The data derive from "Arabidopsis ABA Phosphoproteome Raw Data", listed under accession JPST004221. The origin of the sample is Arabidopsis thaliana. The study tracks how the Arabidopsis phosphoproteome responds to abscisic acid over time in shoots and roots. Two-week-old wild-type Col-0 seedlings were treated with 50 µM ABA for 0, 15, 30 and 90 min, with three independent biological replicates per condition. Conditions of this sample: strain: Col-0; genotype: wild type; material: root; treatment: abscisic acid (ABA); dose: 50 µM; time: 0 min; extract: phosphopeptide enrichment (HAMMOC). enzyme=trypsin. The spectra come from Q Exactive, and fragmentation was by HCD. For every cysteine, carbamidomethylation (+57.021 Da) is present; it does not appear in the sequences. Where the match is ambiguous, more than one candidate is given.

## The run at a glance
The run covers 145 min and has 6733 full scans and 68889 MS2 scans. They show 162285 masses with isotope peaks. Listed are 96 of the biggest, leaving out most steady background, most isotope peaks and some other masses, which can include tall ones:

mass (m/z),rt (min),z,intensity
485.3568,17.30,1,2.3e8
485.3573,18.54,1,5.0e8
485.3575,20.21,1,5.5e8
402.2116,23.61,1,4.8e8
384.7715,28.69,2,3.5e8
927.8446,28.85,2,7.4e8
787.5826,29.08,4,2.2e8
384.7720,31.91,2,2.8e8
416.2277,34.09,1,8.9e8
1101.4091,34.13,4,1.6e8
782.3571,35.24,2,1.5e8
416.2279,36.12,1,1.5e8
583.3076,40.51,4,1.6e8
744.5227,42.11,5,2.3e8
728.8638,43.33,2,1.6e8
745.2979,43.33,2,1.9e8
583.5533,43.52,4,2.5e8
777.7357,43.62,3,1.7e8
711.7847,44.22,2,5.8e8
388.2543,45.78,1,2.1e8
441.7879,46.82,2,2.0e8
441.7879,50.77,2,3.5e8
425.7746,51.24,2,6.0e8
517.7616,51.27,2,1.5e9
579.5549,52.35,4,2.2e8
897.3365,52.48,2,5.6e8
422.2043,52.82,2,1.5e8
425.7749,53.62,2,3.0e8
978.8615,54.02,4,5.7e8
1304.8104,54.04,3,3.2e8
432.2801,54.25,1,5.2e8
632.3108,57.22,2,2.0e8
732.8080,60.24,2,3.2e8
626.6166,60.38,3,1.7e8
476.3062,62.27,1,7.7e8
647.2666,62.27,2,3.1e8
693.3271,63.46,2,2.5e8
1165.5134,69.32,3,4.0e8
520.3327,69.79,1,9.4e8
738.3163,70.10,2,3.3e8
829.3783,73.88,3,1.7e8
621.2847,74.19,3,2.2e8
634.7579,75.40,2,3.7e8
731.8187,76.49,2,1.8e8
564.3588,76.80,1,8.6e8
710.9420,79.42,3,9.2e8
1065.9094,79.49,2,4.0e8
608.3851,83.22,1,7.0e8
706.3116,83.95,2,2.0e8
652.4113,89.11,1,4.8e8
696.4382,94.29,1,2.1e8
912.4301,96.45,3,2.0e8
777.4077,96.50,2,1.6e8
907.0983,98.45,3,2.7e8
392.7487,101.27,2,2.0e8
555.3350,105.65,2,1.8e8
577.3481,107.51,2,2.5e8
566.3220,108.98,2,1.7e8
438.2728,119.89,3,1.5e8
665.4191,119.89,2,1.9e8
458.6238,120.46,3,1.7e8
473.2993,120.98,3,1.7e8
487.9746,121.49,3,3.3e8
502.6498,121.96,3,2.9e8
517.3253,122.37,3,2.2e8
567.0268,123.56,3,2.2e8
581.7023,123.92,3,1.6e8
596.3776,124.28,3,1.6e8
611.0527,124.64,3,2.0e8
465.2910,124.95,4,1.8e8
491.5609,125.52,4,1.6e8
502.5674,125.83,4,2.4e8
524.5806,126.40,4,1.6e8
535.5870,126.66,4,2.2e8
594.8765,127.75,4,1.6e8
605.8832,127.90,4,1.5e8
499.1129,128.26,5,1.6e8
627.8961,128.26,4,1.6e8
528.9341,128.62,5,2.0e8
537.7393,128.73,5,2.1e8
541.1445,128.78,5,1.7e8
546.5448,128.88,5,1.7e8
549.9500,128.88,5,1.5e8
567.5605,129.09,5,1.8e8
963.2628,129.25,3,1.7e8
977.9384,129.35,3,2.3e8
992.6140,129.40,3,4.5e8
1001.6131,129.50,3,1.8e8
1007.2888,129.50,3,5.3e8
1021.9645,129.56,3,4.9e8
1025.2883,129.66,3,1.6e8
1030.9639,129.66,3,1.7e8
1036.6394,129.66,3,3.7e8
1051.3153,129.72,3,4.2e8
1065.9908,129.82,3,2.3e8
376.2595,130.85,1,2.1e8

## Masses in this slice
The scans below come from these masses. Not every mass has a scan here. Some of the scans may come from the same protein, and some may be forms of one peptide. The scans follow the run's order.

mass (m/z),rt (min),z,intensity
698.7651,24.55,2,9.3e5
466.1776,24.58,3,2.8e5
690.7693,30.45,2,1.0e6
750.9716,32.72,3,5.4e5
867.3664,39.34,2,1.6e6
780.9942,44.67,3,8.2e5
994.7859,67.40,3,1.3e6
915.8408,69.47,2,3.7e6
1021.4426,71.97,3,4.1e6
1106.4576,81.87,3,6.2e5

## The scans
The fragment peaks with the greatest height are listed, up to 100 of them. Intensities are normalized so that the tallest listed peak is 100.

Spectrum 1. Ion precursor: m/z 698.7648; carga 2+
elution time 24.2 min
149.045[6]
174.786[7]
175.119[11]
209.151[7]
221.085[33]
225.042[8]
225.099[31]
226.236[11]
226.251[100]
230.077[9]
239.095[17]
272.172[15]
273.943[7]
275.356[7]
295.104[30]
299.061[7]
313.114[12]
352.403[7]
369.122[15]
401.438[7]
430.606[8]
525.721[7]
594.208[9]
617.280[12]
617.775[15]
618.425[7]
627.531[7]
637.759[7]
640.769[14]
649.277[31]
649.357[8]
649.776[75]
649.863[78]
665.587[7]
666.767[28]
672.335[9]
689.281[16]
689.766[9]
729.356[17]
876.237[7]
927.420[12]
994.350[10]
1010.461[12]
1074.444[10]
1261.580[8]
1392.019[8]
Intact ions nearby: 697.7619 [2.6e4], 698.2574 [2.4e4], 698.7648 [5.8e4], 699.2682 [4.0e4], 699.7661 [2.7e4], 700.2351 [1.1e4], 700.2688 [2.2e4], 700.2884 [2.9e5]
Possible sequences: {"SHM[Oxidation]S[Phospho]EGPDDLGR": "high"}
Ions assigned:
175.119,y1
225.099,b2
649.776,prec-H3PO4²⁺
666.767,prec-CH4SO²⁺
672.335,y6
689.766,prec-H2O²⁺
729.356,y7
927.420,y9-H3PO4
1074.444,y10-H3PO4

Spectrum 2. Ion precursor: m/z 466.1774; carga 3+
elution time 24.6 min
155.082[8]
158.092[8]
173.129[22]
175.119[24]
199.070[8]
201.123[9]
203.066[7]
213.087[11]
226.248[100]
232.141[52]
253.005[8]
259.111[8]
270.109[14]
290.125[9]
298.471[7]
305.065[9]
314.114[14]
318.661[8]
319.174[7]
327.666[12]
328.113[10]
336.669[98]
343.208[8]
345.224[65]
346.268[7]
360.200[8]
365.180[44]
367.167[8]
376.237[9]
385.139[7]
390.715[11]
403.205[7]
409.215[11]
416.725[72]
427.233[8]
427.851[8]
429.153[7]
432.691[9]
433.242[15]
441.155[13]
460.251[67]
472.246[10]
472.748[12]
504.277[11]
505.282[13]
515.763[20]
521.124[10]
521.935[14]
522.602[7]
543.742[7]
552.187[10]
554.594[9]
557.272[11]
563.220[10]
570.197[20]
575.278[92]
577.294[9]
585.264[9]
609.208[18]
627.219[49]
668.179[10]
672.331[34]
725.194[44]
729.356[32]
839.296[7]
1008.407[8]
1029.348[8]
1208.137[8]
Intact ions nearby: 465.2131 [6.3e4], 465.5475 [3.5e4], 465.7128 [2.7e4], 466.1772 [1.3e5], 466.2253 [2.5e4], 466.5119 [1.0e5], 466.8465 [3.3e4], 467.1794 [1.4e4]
The same neutral mass as scan 1, at another charge and at about the same time. A modification may sit on another residue here, which would move the fragments between the two sites. The peaks in common include scan 1's y1, y6 and y7.
Possible sequences: {"S[Phospho]HM[Oxidation]SEGPDDLGR": "very high"}
Ions assigned:
155.082,internal-GP
158.092,y1-NH3
175.119,y1
213.087,internal-PD
232.141,y2
270.109,internal-GPD
305.065,b2
314.114,b6-H3PO4²⁺
327.666,y6-H2O²⁺
328.113,internal-PDD
336.669,y6²⁺
345.224,y3
365.180,y7²⁺
385.139,internal-GPDD
441.155,b4-H3PO4
460.251,y4
521.124,b4-H2O
557.272,y5-H2O
570.197,b5-H3PO4
575.278,y5
627.219,b6-H3PO4
668.179,b5
672.331,y6
725.194,b6
729.356,y7
839.296,b8-H3PO4

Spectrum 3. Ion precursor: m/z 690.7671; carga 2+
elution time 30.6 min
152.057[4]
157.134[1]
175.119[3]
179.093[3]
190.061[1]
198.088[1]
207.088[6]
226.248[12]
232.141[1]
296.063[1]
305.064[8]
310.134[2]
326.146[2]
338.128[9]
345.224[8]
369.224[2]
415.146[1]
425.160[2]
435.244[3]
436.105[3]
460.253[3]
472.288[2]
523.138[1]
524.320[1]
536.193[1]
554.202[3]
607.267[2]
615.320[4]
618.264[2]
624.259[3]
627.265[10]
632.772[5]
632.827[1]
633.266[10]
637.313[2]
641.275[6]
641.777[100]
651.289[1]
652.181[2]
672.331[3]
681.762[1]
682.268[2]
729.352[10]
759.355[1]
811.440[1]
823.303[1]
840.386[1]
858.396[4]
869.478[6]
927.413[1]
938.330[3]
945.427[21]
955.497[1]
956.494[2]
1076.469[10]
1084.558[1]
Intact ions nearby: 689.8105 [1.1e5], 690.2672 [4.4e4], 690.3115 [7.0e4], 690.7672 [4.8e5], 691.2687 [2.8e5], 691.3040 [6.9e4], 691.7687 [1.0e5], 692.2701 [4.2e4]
Relative to scan 2, the neutral mass is about 15.99 Da lighter. The peaks in common include scan 2's b2, y1, y2, y3, y4, y6 and y7. Shifted by that mass: scan 2's b5 to 652.181.
Possible sequences: {"S[Phospho]HMSEGPDDLGR": "very high"}
Ions assigned:
175.119,y1
207.088,b2-H3PO4
232.141,y2
305.064,b2
338.128,b3-H3PO4
345.224,y3
425.160,b4-H3PO4
436.105,b3
460.253,y4
523.138,b4
554.202,b5-H3PO4
607.267,y11²⁺
641.777,prec-H3PO4²⁺
652.181,b5
672.331,y6
681.762,prec-H2O²⁺
682.268,prec-H2O²⁺+i
729.352,y7
823.303,b8-H3PO4
840.386,y8-H2O
858.396,y8
927.413,y9-H2O
938.330,b9-H3PO4
945.427,y9
1076.469,y10

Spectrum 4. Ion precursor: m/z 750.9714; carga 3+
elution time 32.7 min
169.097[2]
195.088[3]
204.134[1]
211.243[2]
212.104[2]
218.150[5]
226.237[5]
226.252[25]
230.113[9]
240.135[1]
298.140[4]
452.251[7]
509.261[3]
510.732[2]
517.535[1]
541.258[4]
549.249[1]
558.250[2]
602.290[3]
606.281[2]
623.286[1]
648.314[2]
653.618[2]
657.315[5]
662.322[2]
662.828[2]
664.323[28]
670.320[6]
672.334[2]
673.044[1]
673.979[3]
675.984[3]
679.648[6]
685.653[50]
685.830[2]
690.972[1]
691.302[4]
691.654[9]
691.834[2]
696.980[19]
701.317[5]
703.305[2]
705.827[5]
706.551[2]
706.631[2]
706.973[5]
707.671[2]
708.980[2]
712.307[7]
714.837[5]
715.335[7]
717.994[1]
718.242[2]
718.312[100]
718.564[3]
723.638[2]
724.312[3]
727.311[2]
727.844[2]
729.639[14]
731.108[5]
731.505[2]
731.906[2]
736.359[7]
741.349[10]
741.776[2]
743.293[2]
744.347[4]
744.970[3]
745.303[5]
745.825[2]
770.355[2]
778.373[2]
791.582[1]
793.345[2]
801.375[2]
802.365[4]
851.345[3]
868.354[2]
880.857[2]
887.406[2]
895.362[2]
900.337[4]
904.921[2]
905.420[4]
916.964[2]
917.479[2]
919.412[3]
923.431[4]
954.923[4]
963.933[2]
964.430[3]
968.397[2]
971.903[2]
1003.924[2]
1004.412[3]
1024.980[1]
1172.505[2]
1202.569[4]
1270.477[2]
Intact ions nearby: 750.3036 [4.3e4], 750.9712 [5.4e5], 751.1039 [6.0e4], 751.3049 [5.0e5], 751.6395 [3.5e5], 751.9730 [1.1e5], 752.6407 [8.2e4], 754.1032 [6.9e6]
Possible sequences: {"GHS[Phospho]RENS[Phospho]LEM[Oxidation]RPNDSFAK": "very high"}
Ions assigned:
195.088,b2
218.150,y2
452.251,y4
509.261,y9-CH4SO²⁺
541.258,y9²⁺
549.249,b5-H3PO4
662.322,y11²⁺
662.828,y11²⁺+i
718.312,prec-H3PO4³⁺
729.639,prec-CH4SO³⁺
744.970,prec-H2O³⁺
745.303,prec-NH3³⁺
745.825,y12²⁺
778.373,y7
851.345,b14-H3PO4²⁺
900.337,b14²⁺
968.397,b16-H3PO4²⁺
1003.924,b17-H3PO4²⁺

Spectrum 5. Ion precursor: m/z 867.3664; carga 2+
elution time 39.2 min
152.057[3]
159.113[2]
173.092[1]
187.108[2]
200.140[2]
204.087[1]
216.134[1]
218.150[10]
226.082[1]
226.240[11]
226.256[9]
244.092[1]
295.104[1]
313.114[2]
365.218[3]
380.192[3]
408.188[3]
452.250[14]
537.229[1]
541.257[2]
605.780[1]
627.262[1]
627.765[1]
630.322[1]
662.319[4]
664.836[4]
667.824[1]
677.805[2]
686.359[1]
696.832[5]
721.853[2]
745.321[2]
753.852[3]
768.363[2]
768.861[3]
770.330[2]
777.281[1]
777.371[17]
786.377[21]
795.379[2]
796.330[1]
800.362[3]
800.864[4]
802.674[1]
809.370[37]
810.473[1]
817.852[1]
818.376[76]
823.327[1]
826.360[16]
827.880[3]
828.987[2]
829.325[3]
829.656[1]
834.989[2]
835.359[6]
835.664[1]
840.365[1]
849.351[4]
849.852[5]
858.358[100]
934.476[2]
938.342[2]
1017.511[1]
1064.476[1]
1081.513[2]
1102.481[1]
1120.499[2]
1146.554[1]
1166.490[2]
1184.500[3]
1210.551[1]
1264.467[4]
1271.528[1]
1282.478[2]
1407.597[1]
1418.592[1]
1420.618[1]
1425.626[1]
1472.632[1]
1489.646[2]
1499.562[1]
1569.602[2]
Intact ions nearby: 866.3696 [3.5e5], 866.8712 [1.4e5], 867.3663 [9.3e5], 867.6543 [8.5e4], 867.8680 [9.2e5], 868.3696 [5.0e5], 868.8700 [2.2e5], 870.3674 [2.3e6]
Against scan 4, the neutral mass is about 517.17 Da lighter. The peaks in common include that scan's y2, y4, y9²⁺ and y11²⁺.
Possible sequences: {"ENS[Phospho]LEM[Oxidation]RPNDSFAK": "very high"}
Ions assigned:
200.140,y2-H2O
218.150,y2
226.082,b2-H2O
244.092,b2
313.114,b3-H3PO4
365.218,y3
452.250,y4
541.257,y9²⁺
605.780,y10²⁺
630.322,y11-CH4SO²⁺
662.319,y11²⁺
696.832,y12-H3PO4²⁺
745.321,b13-H3PO4²⁺
753.852,y13-H3PO4²⁺
818.376,prec-H3PO4²⁺
835.359,prec-CH4SO²⁺
858.358,prec-H2O²⁺
934.476,y8
938.342,b7-H2O
1017.511,y9-CH4SO
1064.476,y9-NH3
1081.513,y9
1146.554,y10-CH4SO
1184.500,b10-H3PO4
1210.551,y10
1264.467,b10-H2O
1271.528,b11-H3PO4
1282.478,b10
1418.592,b12-H3PO4
1472.632,y12-H2O
1489.646,b13-H3PO4
1499.562,b12-NH3
1569.602,b13-H2O

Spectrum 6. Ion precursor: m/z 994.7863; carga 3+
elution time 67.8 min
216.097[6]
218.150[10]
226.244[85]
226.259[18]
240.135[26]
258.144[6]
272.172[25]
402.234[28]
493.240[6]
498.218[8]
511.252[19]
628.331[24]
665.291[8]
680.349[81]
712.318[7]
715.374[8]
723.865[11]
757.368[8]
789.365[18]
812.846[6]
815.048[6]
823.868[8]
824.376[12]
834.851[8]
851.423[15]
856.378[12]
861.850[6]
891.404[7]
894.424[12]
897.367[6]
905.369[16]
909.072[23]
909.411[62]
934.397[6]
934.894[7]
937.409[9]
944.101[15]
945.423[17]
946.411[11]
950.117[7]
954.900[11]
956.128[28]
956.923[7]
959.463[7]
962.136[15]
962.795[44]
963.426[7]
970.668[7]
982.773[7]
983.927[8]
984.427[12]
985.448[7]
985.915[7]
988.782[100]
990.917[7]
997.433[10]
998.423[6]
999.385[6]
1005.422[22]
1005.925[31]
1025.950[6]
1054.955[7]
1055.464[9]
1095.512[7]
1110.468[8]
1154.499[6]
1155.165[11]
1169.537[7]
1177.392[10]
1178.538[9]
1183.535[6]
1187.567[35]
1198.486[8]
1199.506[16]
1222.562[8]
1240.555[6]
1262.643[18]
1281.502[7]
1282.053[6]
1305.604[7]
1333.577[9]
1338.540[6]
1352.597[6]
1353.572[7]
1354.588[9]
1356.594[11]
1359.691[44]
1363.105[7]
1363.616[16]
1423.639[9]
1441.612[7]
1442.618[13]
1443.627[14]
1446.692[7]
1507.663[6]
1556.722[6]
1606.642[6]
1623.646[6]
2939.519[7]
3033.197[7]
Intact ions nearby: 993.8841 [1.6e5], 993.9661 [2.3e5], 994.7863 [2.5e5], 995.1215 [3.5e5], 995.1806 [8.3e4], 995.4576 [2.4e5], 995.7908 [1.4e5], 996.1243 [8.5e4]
Possible sequences: {"EKPSS[Phospho]PPTFDDGPTSPPASLHEPEPSAK": "moderate", "EKPS[Phospho]SPPTFDDGPTSPPASLHEPEPSAK": "very low"}
Same sequence; the site is what is uncertain.
Ions assigned for the first candidate:
218.150,y2
240.135,b2-H2O
258.144,b2
402.234,y4
511.252,b5-H3PO4
628.331,y6
680.349,y13²⁺
723.865,y14²⁺
757.368,y7
851.423,y17²⁺
894.424,y8
909.072,y26³⁺
909.411,y26³⁺+i
962.136,prec-H3PO4³⁺
988.782,prec-H2O³⁺
1183.535,b11-H3PO4
1187.567,y23²⁺
1240.555,b12-H3PO4
1262.643,y12
1281.502,b11
1282.053,b24-H2O²⁺
1338.540,b12
1354.588,y26-NH3²⁺
1359.691,y13
1363.105,y26²⁺
1363.616,y26²⁺+i
1606.642,b15-NH3
1623.646,b15

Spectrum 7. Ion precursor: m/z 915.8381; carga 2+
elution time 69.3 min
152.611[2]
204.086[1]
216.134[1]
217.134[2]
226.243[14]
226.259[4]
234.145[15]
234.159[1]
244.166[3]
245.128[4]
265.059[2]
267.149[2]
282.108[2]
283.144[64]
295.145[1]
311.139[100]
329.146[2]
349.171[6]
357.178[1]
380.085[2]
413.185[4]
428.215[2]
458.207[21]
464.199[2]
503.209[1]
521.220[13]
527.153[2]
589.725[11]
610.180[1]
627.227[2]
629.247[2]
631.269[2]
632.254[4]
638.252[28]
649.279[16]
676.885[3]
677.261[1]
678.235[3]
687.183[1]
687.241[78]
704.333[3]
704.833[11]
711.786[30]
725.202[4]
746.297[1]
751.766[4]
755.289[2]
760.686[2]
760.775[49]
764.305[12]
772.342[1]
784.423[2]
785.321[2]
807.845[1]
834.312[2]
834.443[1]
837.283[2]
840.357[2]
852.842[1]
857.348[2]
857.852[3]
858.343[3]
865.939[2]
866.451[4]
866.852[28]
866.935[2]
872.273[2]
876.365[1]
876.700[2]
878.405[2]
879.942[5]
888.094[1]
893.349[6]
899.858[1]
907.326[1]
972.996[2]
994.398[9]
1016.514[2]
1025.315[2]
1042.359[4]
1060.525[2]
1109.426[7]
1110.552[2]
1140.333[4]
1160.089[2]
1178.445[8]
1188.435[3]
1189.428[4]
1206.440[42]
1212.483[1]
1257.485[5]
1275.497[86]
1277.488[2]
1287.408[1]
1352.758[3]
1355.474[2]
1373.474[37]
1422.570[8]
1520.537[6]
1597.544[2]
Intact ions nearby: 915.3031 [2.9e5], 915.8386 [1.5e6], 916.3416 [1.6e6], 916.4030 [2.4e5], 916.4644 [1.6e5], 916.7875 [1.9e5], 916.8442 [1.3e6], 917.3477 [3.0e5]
Possible sequences: {"YFFPS[Phospho]DTEDQGDDSK": "very high"}
Ions assigned:
216.134,y2-H2O
217.134,internal-FP-CO
234.145,y2
245.128,internal-FP
265.059,internal-PS[Phospho]
267.149,internal-FF-CO
283.144,a2
295.145,internal-FF
311.139,b2
349.171,y3
380.085,internal-PS[Phospho]D
458.207,b3
464.199,y4
503.209,y5-H2O
521.220,y5
527.153,internal-FPS[Phospho]D
589.725,y11-H3PO4²⁺
610.180,internal-PS[Phospho]DTE
631.269,y6-H2O
632.254,y6-NH3
638.252,y12-H3PO4²⁺
649.279,y6
678.235,y12-H2O²⁺
687.241,y12²⁺
711.786,y13-H3PO4²⁺
725.202,internal-PS[Phospho]DTED
746.297,y7-H2O
751.766,y13-H2O²⁺
760.775,y13²⁺
764.305,y7
785.321,y14-H3PO4²⁺
834.312,y14²⁺
837.283,b6
840.357,b7-H3PO4
866.852,prec-H3PO4²⁺
893.349,y8
907.326,prec-NH3²⁺
994.398,y9
1109.426,y10
1178.445,y11-H3PO4
1212.483,b10-H3PO4
1275.497,y12-H3PO4
1355.474,y12-H2O
1373.474,y12
1422.570,y13-H3PO4
1520.537,y13
1597.544,b13

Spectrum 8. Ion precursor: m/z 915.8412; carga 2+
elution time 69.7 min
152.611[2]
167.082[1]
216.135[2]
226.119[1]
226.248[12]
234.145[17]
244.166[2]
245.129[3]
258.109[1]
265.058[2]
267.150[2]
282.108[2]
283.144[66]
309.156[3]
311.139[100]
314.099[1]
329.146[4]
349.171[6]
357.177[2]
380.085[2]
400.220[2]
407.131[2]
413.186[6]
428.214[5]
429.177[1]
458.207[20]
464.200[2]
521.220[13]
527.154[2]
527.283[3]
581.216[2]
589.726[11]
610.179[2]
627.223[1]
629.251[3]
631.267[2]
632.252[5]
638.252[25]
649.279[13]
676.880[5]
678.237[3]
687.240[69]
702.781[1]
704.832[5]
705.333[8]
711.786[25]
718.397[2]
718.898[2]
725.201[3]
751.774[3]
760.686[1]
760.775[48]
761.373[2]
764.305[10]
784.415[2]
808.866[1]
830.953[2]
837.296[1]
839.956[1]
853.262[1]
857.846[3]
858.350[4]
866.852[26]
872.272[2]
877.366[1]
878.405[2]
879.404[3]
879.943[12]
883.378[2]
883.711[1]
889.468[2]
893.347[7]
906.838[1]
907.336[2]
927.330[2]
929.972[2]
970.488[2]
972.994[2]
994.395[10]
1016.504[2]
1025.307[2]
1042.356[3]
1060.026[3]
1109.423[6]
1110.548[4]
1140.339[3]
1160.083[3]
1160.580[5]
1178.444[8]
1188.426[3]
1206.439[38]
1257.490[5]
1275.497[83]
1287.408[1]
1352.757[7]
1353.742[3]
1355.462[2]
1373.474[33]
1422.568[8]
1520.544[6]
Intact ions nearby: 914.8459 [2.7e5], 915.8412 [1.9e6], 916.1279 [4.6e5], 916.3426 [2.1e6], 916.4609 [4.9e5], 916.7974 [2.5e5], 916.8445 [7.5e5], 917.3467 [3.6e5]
Same precursor as scan 7 and at about the same time. Recurring here: that scan's y7, y8, y9, y10, y12, y12²⁺, y13 and y13²⁺.
Possible sequences: {"YFFPS[Phospho]DTEDQGDDSK": "very high"}
Ions assigned:
216.135,y2-H2O
234.145,y2
245.129,internal-FP
265.058,internal-PS[Phospho]
283.144,a2
311.139,b2
349.171,y3
380.085,internal-PS[Phospho]D
458.207,b3
464.200,y4
521.220,y5
527.154,internal-FPS[Phospho]D
589.726,y11-H3PO4²⁺
610.179,internal-PS[Phospho]DTE
631.267,y6-H2O
632.252,y6-NH3
638.252,y12-H3PO4²⁺
649.279,y6
678.237,y12-H2O²⁺
687.240,y12²⁺
711.786,y13-H3PO4²⁺
725.201,internal-PS[Phospho]DTED
751.774,y13-H2O²⁺
760.775,y13²⁺
764.305,y7
866.852,prec-H3PO4²⁺
893.347,y8
906.838,prec-H2O²⁺
907.336,prec-NH3²⁺
994.395,y9
1109.423,y10
1178.444,y11-H3PO4
1275.497,y12-H3PO4
1355.462,y12-H2O
1373.474,y12
1422.568,y13-H3PO4
1520.544,y13

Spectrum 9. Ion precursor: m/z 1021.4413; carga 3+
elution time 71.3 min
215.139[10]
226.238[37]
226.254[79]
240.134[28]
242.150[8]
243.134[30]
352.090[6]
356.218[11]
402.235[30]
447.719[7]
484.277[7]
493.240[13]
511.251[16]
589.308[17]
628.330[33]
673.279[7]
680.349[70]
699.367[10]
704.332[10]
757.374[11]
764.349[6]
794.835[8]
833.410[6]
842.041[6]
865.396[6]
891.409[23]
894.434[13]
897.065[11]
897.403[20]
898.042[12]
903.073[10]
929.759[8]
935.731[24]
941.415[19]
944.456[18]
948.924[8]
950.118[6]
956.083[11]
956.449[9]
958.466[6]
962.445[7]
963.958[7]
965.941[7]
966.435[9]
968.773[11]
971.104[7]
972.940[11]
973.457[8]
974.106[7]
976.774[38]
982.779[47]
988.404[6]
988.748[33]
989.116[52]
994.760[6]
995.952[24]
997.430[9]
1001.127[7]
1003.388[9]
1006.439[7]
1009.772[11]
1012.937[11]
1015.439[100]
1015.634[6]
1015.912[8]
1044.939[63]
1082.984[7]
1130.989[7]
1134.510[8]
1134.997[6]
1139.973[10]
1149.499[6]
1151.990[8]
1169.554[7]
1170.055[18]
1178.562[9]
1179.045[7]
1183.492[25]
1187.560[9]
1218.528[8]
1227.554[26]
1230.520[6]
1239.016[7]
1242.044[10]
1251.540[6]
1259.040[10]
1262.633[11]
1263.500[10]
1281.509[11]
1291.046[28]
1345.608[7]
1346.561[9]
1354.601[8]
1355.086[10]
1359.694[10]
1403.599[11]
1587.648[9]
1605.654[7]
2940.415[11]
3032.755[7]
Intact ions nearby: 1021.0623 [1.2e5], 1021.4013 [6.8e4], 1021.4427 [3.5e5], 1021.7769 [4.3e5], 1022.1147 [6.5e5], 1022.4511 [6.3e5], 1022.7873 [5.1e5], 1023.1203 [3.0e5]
Possible sequences: {"EKPSS[Phospho]PPTFDDGPTS[Phospho]PPASLHEPEPSAK": "low", "EKPSS[Phospho]PPTFDDGPT[Phospho]SPPASLHEPEPSAK": "very low", "EKPS[Phospho]SPPTFDDGPTS[Phospho]PPASLHEPEPSAK": "very low"}
Same sequence; the site is what is uncertain.
Ions assigned for the first candidate:
240.134,b2-H2O
352.090,internal-PSS[Phospho]
402.235,y4
447.719,y8²⁺
511.251,b5-H3PO4
628.330,y6
673.279,internal-PPTFDD
680.349,y13²⁺
757.374,y7
891.409,y17²⁺
894.434,y8
935.731,y26³⁺
948.924,y18²⁺
997.430,y19-H2O²⁺
1006.439,y19²⁺
1015.439,prec-H2O³⁺
1178.562,y23-H3PO4²⁺
1227.554,y23²⁺
1262.633,y12
1263.500,b11-H2O
1281.509,b11
1359.694,y13
1605.654,b15-H3PO4

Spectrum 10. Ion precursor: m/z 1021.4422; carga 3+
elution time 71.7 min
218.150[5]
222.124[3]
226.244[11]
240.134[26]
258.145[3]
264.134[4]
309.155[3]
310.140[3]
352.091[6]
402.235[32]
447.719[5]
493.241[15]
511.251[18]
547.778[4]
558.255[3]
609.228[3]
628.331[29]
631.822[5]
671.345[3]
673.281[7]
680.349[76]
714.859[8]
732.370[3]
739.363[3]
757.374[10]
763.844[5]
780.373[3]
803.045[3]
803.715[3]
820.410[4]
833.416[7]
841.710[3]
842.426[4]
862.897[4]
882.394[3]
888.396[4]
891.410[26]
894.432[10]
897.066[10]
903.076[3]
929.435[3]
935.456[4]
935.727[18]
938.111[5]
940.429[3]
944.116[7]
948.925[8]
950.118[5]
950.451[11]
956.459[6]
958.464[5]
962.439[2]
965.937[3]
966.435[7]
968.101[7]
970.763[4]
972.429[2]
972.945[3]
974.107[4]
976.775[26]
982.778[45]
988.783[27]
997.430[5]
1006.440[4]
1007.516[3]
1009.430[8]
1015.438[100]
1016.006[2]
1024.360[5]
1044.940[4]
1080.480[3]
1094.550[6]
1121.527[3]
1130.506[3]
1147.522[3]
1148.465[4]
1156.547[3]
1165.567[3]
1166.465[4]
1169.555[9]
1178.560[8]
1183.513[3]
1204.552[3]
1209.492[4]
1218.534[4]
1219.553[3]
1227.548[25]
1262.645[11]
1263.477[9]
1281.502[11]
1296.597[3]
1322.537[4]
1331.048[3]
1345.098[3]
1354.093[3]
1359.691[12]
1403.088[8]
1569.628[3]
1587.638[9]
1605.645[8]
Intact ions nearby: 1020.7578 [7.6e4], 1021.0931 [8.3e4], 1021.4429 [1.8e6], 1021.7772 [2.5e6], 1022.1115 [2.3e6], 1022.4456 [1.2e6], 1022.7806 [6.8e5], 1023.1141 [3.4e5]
Possible sequences: {"EKPSS[Phospho]PPTFDDGPTS[Phospho]PPASLHEPEPSAK": "high", "EKPS[Phospho]SPPTFDDGPTS[Phospho]PPASLHEPEPSAK": "very low"}
Same sequence; the site is what is uncertain.
Ions assigned for the first candidate:
218.150,y2
240.134,b2-H2O
258.145,b2
352.091,internal-PSS[Phospho]
402.235,y4
447.719,y8²⁺
511.251,b5-H3PO4
547.778,y10²⁺
558.255,internal-PPTFD
609.228,b5
628.331,y6
631.822,y12²⁺
671.345,y13-H2O²⁺
673.281,internal-PPTFDD
680.349,y13²⁺
714.859,y14-H3PO4²⁺
739.363,y7-H2O
757.374,y7
763.844,y14²⁺
842.426,y17-H3PO4²⁺
862.897,y16²⁺
891.410,y17²⁺
894.432,y8
935.727,y26³⁺
948.925,y18²⁺
988.783,prec-H3PO4³⁺
997.430,y19-H2O²⁺
1006.440,y19²⁺
1007.516,y9
1015.438,prec-H2O³⁺
1094.550,y10
1148.465,b10-H2O
1178.560,y23-H3PO4²⁺
1209.492,b22-NH3²⁺
1218.534,y23-H2O²⁺
1227.548,y23²⁺
1262.645,y12
1281.502,b11
1322.537,b24-NH3²⁺
1331.048,b24²⁺
1354.093,y26-H3PO4²⁺
1359.691,y13
1403.088,y26²⁺
1605.645,b15-H3PO4

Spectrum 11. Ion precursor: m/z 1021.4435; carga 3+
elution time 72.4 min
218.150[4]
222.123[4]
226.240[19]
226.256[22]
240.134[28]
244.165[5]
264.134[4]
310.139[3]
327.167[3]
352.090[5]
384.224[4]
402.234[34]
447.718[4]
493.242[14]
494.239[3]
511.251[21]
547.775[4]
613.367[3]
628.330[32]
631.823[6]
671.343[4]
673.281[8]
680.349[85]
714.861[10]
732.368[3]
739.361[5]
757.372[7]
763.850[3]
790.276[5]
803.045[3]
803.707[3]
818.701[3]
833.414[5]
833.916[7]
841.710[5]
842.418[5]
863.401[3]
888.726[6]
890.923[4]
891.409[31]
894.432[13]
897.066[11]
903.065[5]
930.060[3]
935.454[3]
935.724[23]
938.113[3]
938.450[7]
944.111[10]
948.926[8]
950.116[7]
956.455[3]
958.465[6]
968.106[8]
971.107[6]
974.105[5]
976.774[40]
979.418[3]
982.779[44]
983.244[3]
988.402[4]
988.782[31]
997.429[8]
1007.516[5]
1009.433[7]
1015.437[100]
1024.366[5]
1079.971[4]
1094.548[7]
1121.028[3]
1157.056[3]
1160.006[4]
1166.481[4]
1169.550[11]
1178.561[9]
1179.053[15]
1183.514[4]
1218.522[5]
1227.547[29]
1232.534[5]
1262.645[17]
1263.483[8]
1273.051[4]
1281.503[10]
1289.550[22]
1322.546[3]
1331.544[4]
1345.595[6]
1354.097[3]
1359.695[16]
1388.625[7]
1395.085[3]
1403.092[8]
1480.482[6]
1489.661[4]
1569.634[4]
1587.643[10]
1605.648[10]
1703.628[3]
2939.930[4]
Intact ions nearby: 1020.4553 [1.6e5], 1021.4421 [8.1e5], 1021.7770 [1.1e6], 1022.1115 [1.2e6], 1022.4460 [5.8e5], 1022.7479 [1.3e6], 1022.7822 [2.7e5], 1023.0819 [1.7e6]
The same precursor as scan 10. Shared peaks include scan 10's y13, y13²⁺, y14²⁺, y17²⁺, y18²⁺, y23²⁺, y26²⁺ and y26³⁺.
Possible sequences: {"EKPSS[Phospho]PPTFDDGPTS[Phospho]PPASLHEPEPSAK": "high", "EKPS[Phospho]SPPTFDDGPTS[Phospho]PPASLHEPEPSAK": "very low"}
Same sequence; the site is what is uncertain.
Ions assigned for the first candidate:
218.150,y2
240.134,b2-H2O
352.090,internal-PSS[Phospho]
384.224,y4-H2O
402.234,y4
447.718,y8²⁺
511.251,b5-H3PO4
547.775,y10²⁺
628.330,y6
631.823,y12²⁺
671.343,y13-H2O²⁺
673.281,internal-PPTFDD
680.349,y13²⁺
714.861,y14-H3PO4²⁺
739.361,y7-H2O
757.372,y7
763.850,y14²⁺
842.418,y17-H3PO4²⁺
891.409,y17²⁺
894.432,y8
935.724,y26³⁺
948.926,y18²⁺
979.418,b19-H3PO4²⁺
988.782,prec-H3PO4³⁺
997.429,y19-H2O²⁺
1007.516,y9
1015.437,prec-H2O³⁺
1079.971,y20²⁺
1094.548,y10
1166.481,b10
1178.561,y23-H3PO4²⁺
1179.053,y23-H3PO4²⁺+i
1227.547,y23²⁺
1262.645,y12
1263.483,b11-H2O
1281.503,b11
1354.097,y26-H3PO4²⁺
1359.695,y13
1403.092,y26²⁺
1605.648,b15-H3PO4
1703.628,b15

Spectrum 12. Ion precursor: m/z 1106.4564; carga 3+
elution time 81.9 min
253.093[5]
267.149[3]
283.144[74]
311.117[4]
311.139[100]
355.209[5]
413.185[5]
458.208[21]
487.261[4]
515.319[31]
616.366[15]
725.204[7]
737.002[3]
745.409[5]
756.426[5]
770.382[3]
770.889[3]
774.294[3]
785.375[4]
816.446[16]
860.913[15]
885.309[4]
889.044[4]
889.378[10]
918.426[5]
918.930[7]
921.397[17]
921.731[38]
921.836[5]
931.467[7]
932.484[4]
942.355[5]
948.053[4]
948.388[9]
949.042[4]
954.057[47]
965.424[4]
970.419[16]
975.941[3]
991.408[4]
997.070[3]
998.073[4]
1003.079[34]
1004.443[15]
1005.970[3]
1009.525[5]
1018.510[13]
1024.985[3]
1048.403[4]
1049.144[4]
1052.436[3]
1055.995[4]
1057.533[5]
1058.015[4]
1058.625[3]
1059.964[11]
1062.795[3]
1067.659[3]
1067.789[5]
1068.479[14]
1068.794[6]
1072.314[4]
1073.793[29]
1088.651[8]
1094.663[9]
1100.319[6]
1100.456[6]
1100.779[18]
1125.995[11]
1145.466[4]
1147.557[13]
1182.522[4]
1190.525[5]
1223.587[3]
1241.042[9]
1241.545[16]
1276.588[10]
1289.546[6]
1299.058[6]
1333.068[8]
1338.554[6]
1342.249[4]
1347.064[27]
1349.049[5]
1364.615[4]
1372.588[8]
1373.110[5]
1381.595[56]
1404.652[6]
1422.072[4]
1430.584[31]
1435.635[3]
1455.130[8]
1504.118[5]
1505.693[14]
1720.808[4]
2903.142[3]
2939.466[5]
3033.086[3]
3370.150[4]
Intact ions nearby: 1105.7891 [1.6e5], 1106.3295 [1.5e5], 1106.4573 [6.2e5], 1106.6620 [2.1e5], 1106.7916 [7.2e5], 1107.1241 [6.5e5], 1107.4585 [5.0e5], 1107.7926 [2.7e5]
Compared with scan 8, the neutral mass is about 1486.68 Da heavier. Recurring here: scan 8's b2 and b3. Shifted by that mass, divided by the ion's charge: scan 8's y2 to 1720.808 (y16 here), y12²⁺ to 1430.584 (y26²⁺ here), y13²⁺ to 1504.118 (y27²⁺ here).
Possible sequences: {"YFFPS[Phospho]DTEDQGDDSKTQEESDAETPTGLK": "low", "YFFPSDT[Phospho]EDQGDDSKTQEESDAETPTGLK": "very low"}
Same sequence; the site is what is uncertain.
Ions assigned for the first candidate:
283.144,a2
311.139,b2
458.208,b3
515.319,y5
616.366,y6
725.204,internal-PS[Phospho]DTED
745.409,y7
816.446,y8
860.913,y16²⁺
918.426,y17²⁺
918.930,y17²⁺+i
931.467,y9
954.057,y26³⁺
975.941,y18²⁺
1003.079,y27³⁺
1004.443,y19²⁺
1018.510,y10
1059.964,y20-NH3²⁺
1068.479,y20²⁺
1073.793,prec-H3PO4³⁺
1100.456,prec-H2O³⁺
1100.779,prec-NH3³⁺
1125.995,y21²⁺
1147.557,y11
1190.525,y22²⁺
1241.042,y23²⁺
1241.545,y23²⁺+i
1276.588,y12
1289.546,y24-H2O²⁺
1333.068,y25-H3PO4²⁺
1381.595,y26-H3PO4²⁺
1404.652,y13
1422.072,y26-NH3²⁺
1430.584,y26²⁺
1455.130,y27-H3PO4²⁺
1504.118,y27²⁺
1505.693,y14
1720.808,y16
2903.142,b26-H3PO4

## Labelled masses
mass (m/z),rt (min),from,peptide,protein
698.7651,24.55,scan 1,SHM[Oxidation]S[Phospho]EGPDDLGR,ISTL4
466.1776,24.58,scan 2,S[Phospho]HM[Oxidation]SEGPDDLGR,ISTL4
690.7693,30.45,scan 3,S[Phospho]HMSEGPDDLGR,ISTL4
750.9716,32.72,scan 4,GHS[Phospho]RENS[Phospho]LEM[Oxidation]RPNDSFAK,ISTL4
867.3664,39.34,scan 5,ENS[Phospho]LEM[Oxidation]RPNDSFAK,ISTL4
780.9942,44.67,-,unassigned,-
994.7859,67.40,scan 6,EKPSS[Phospho]PPTFDDGPTSPPASLHEPEPSAK (site uncertain),ISTL4
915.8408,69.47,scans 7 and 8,YFFPS[Phospho]DTEDQGDDSK,ISTL4
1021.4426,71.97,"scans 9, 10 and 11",EKPSS[Phospho]PPTFDDGPTS[Phospho]PPASLHEPEPSAK (site uncertain),ISTL4
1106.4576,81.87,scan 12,YFFPS[Phospho]DTEDQGDDSKTQEESDAETPTGLK (site uncertain),ISTL4

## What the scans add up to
- Scans 1, 2, 3, 4, 5, 6, 7, 8, 9, 10, 11 and 12: 6 peptides of Regulator of Vps4 activity in the MVB pathway protein (ISTL4, F4JNM2). These scans cover residues 406-423, 578-605 and 638-678 of its 1090 residues.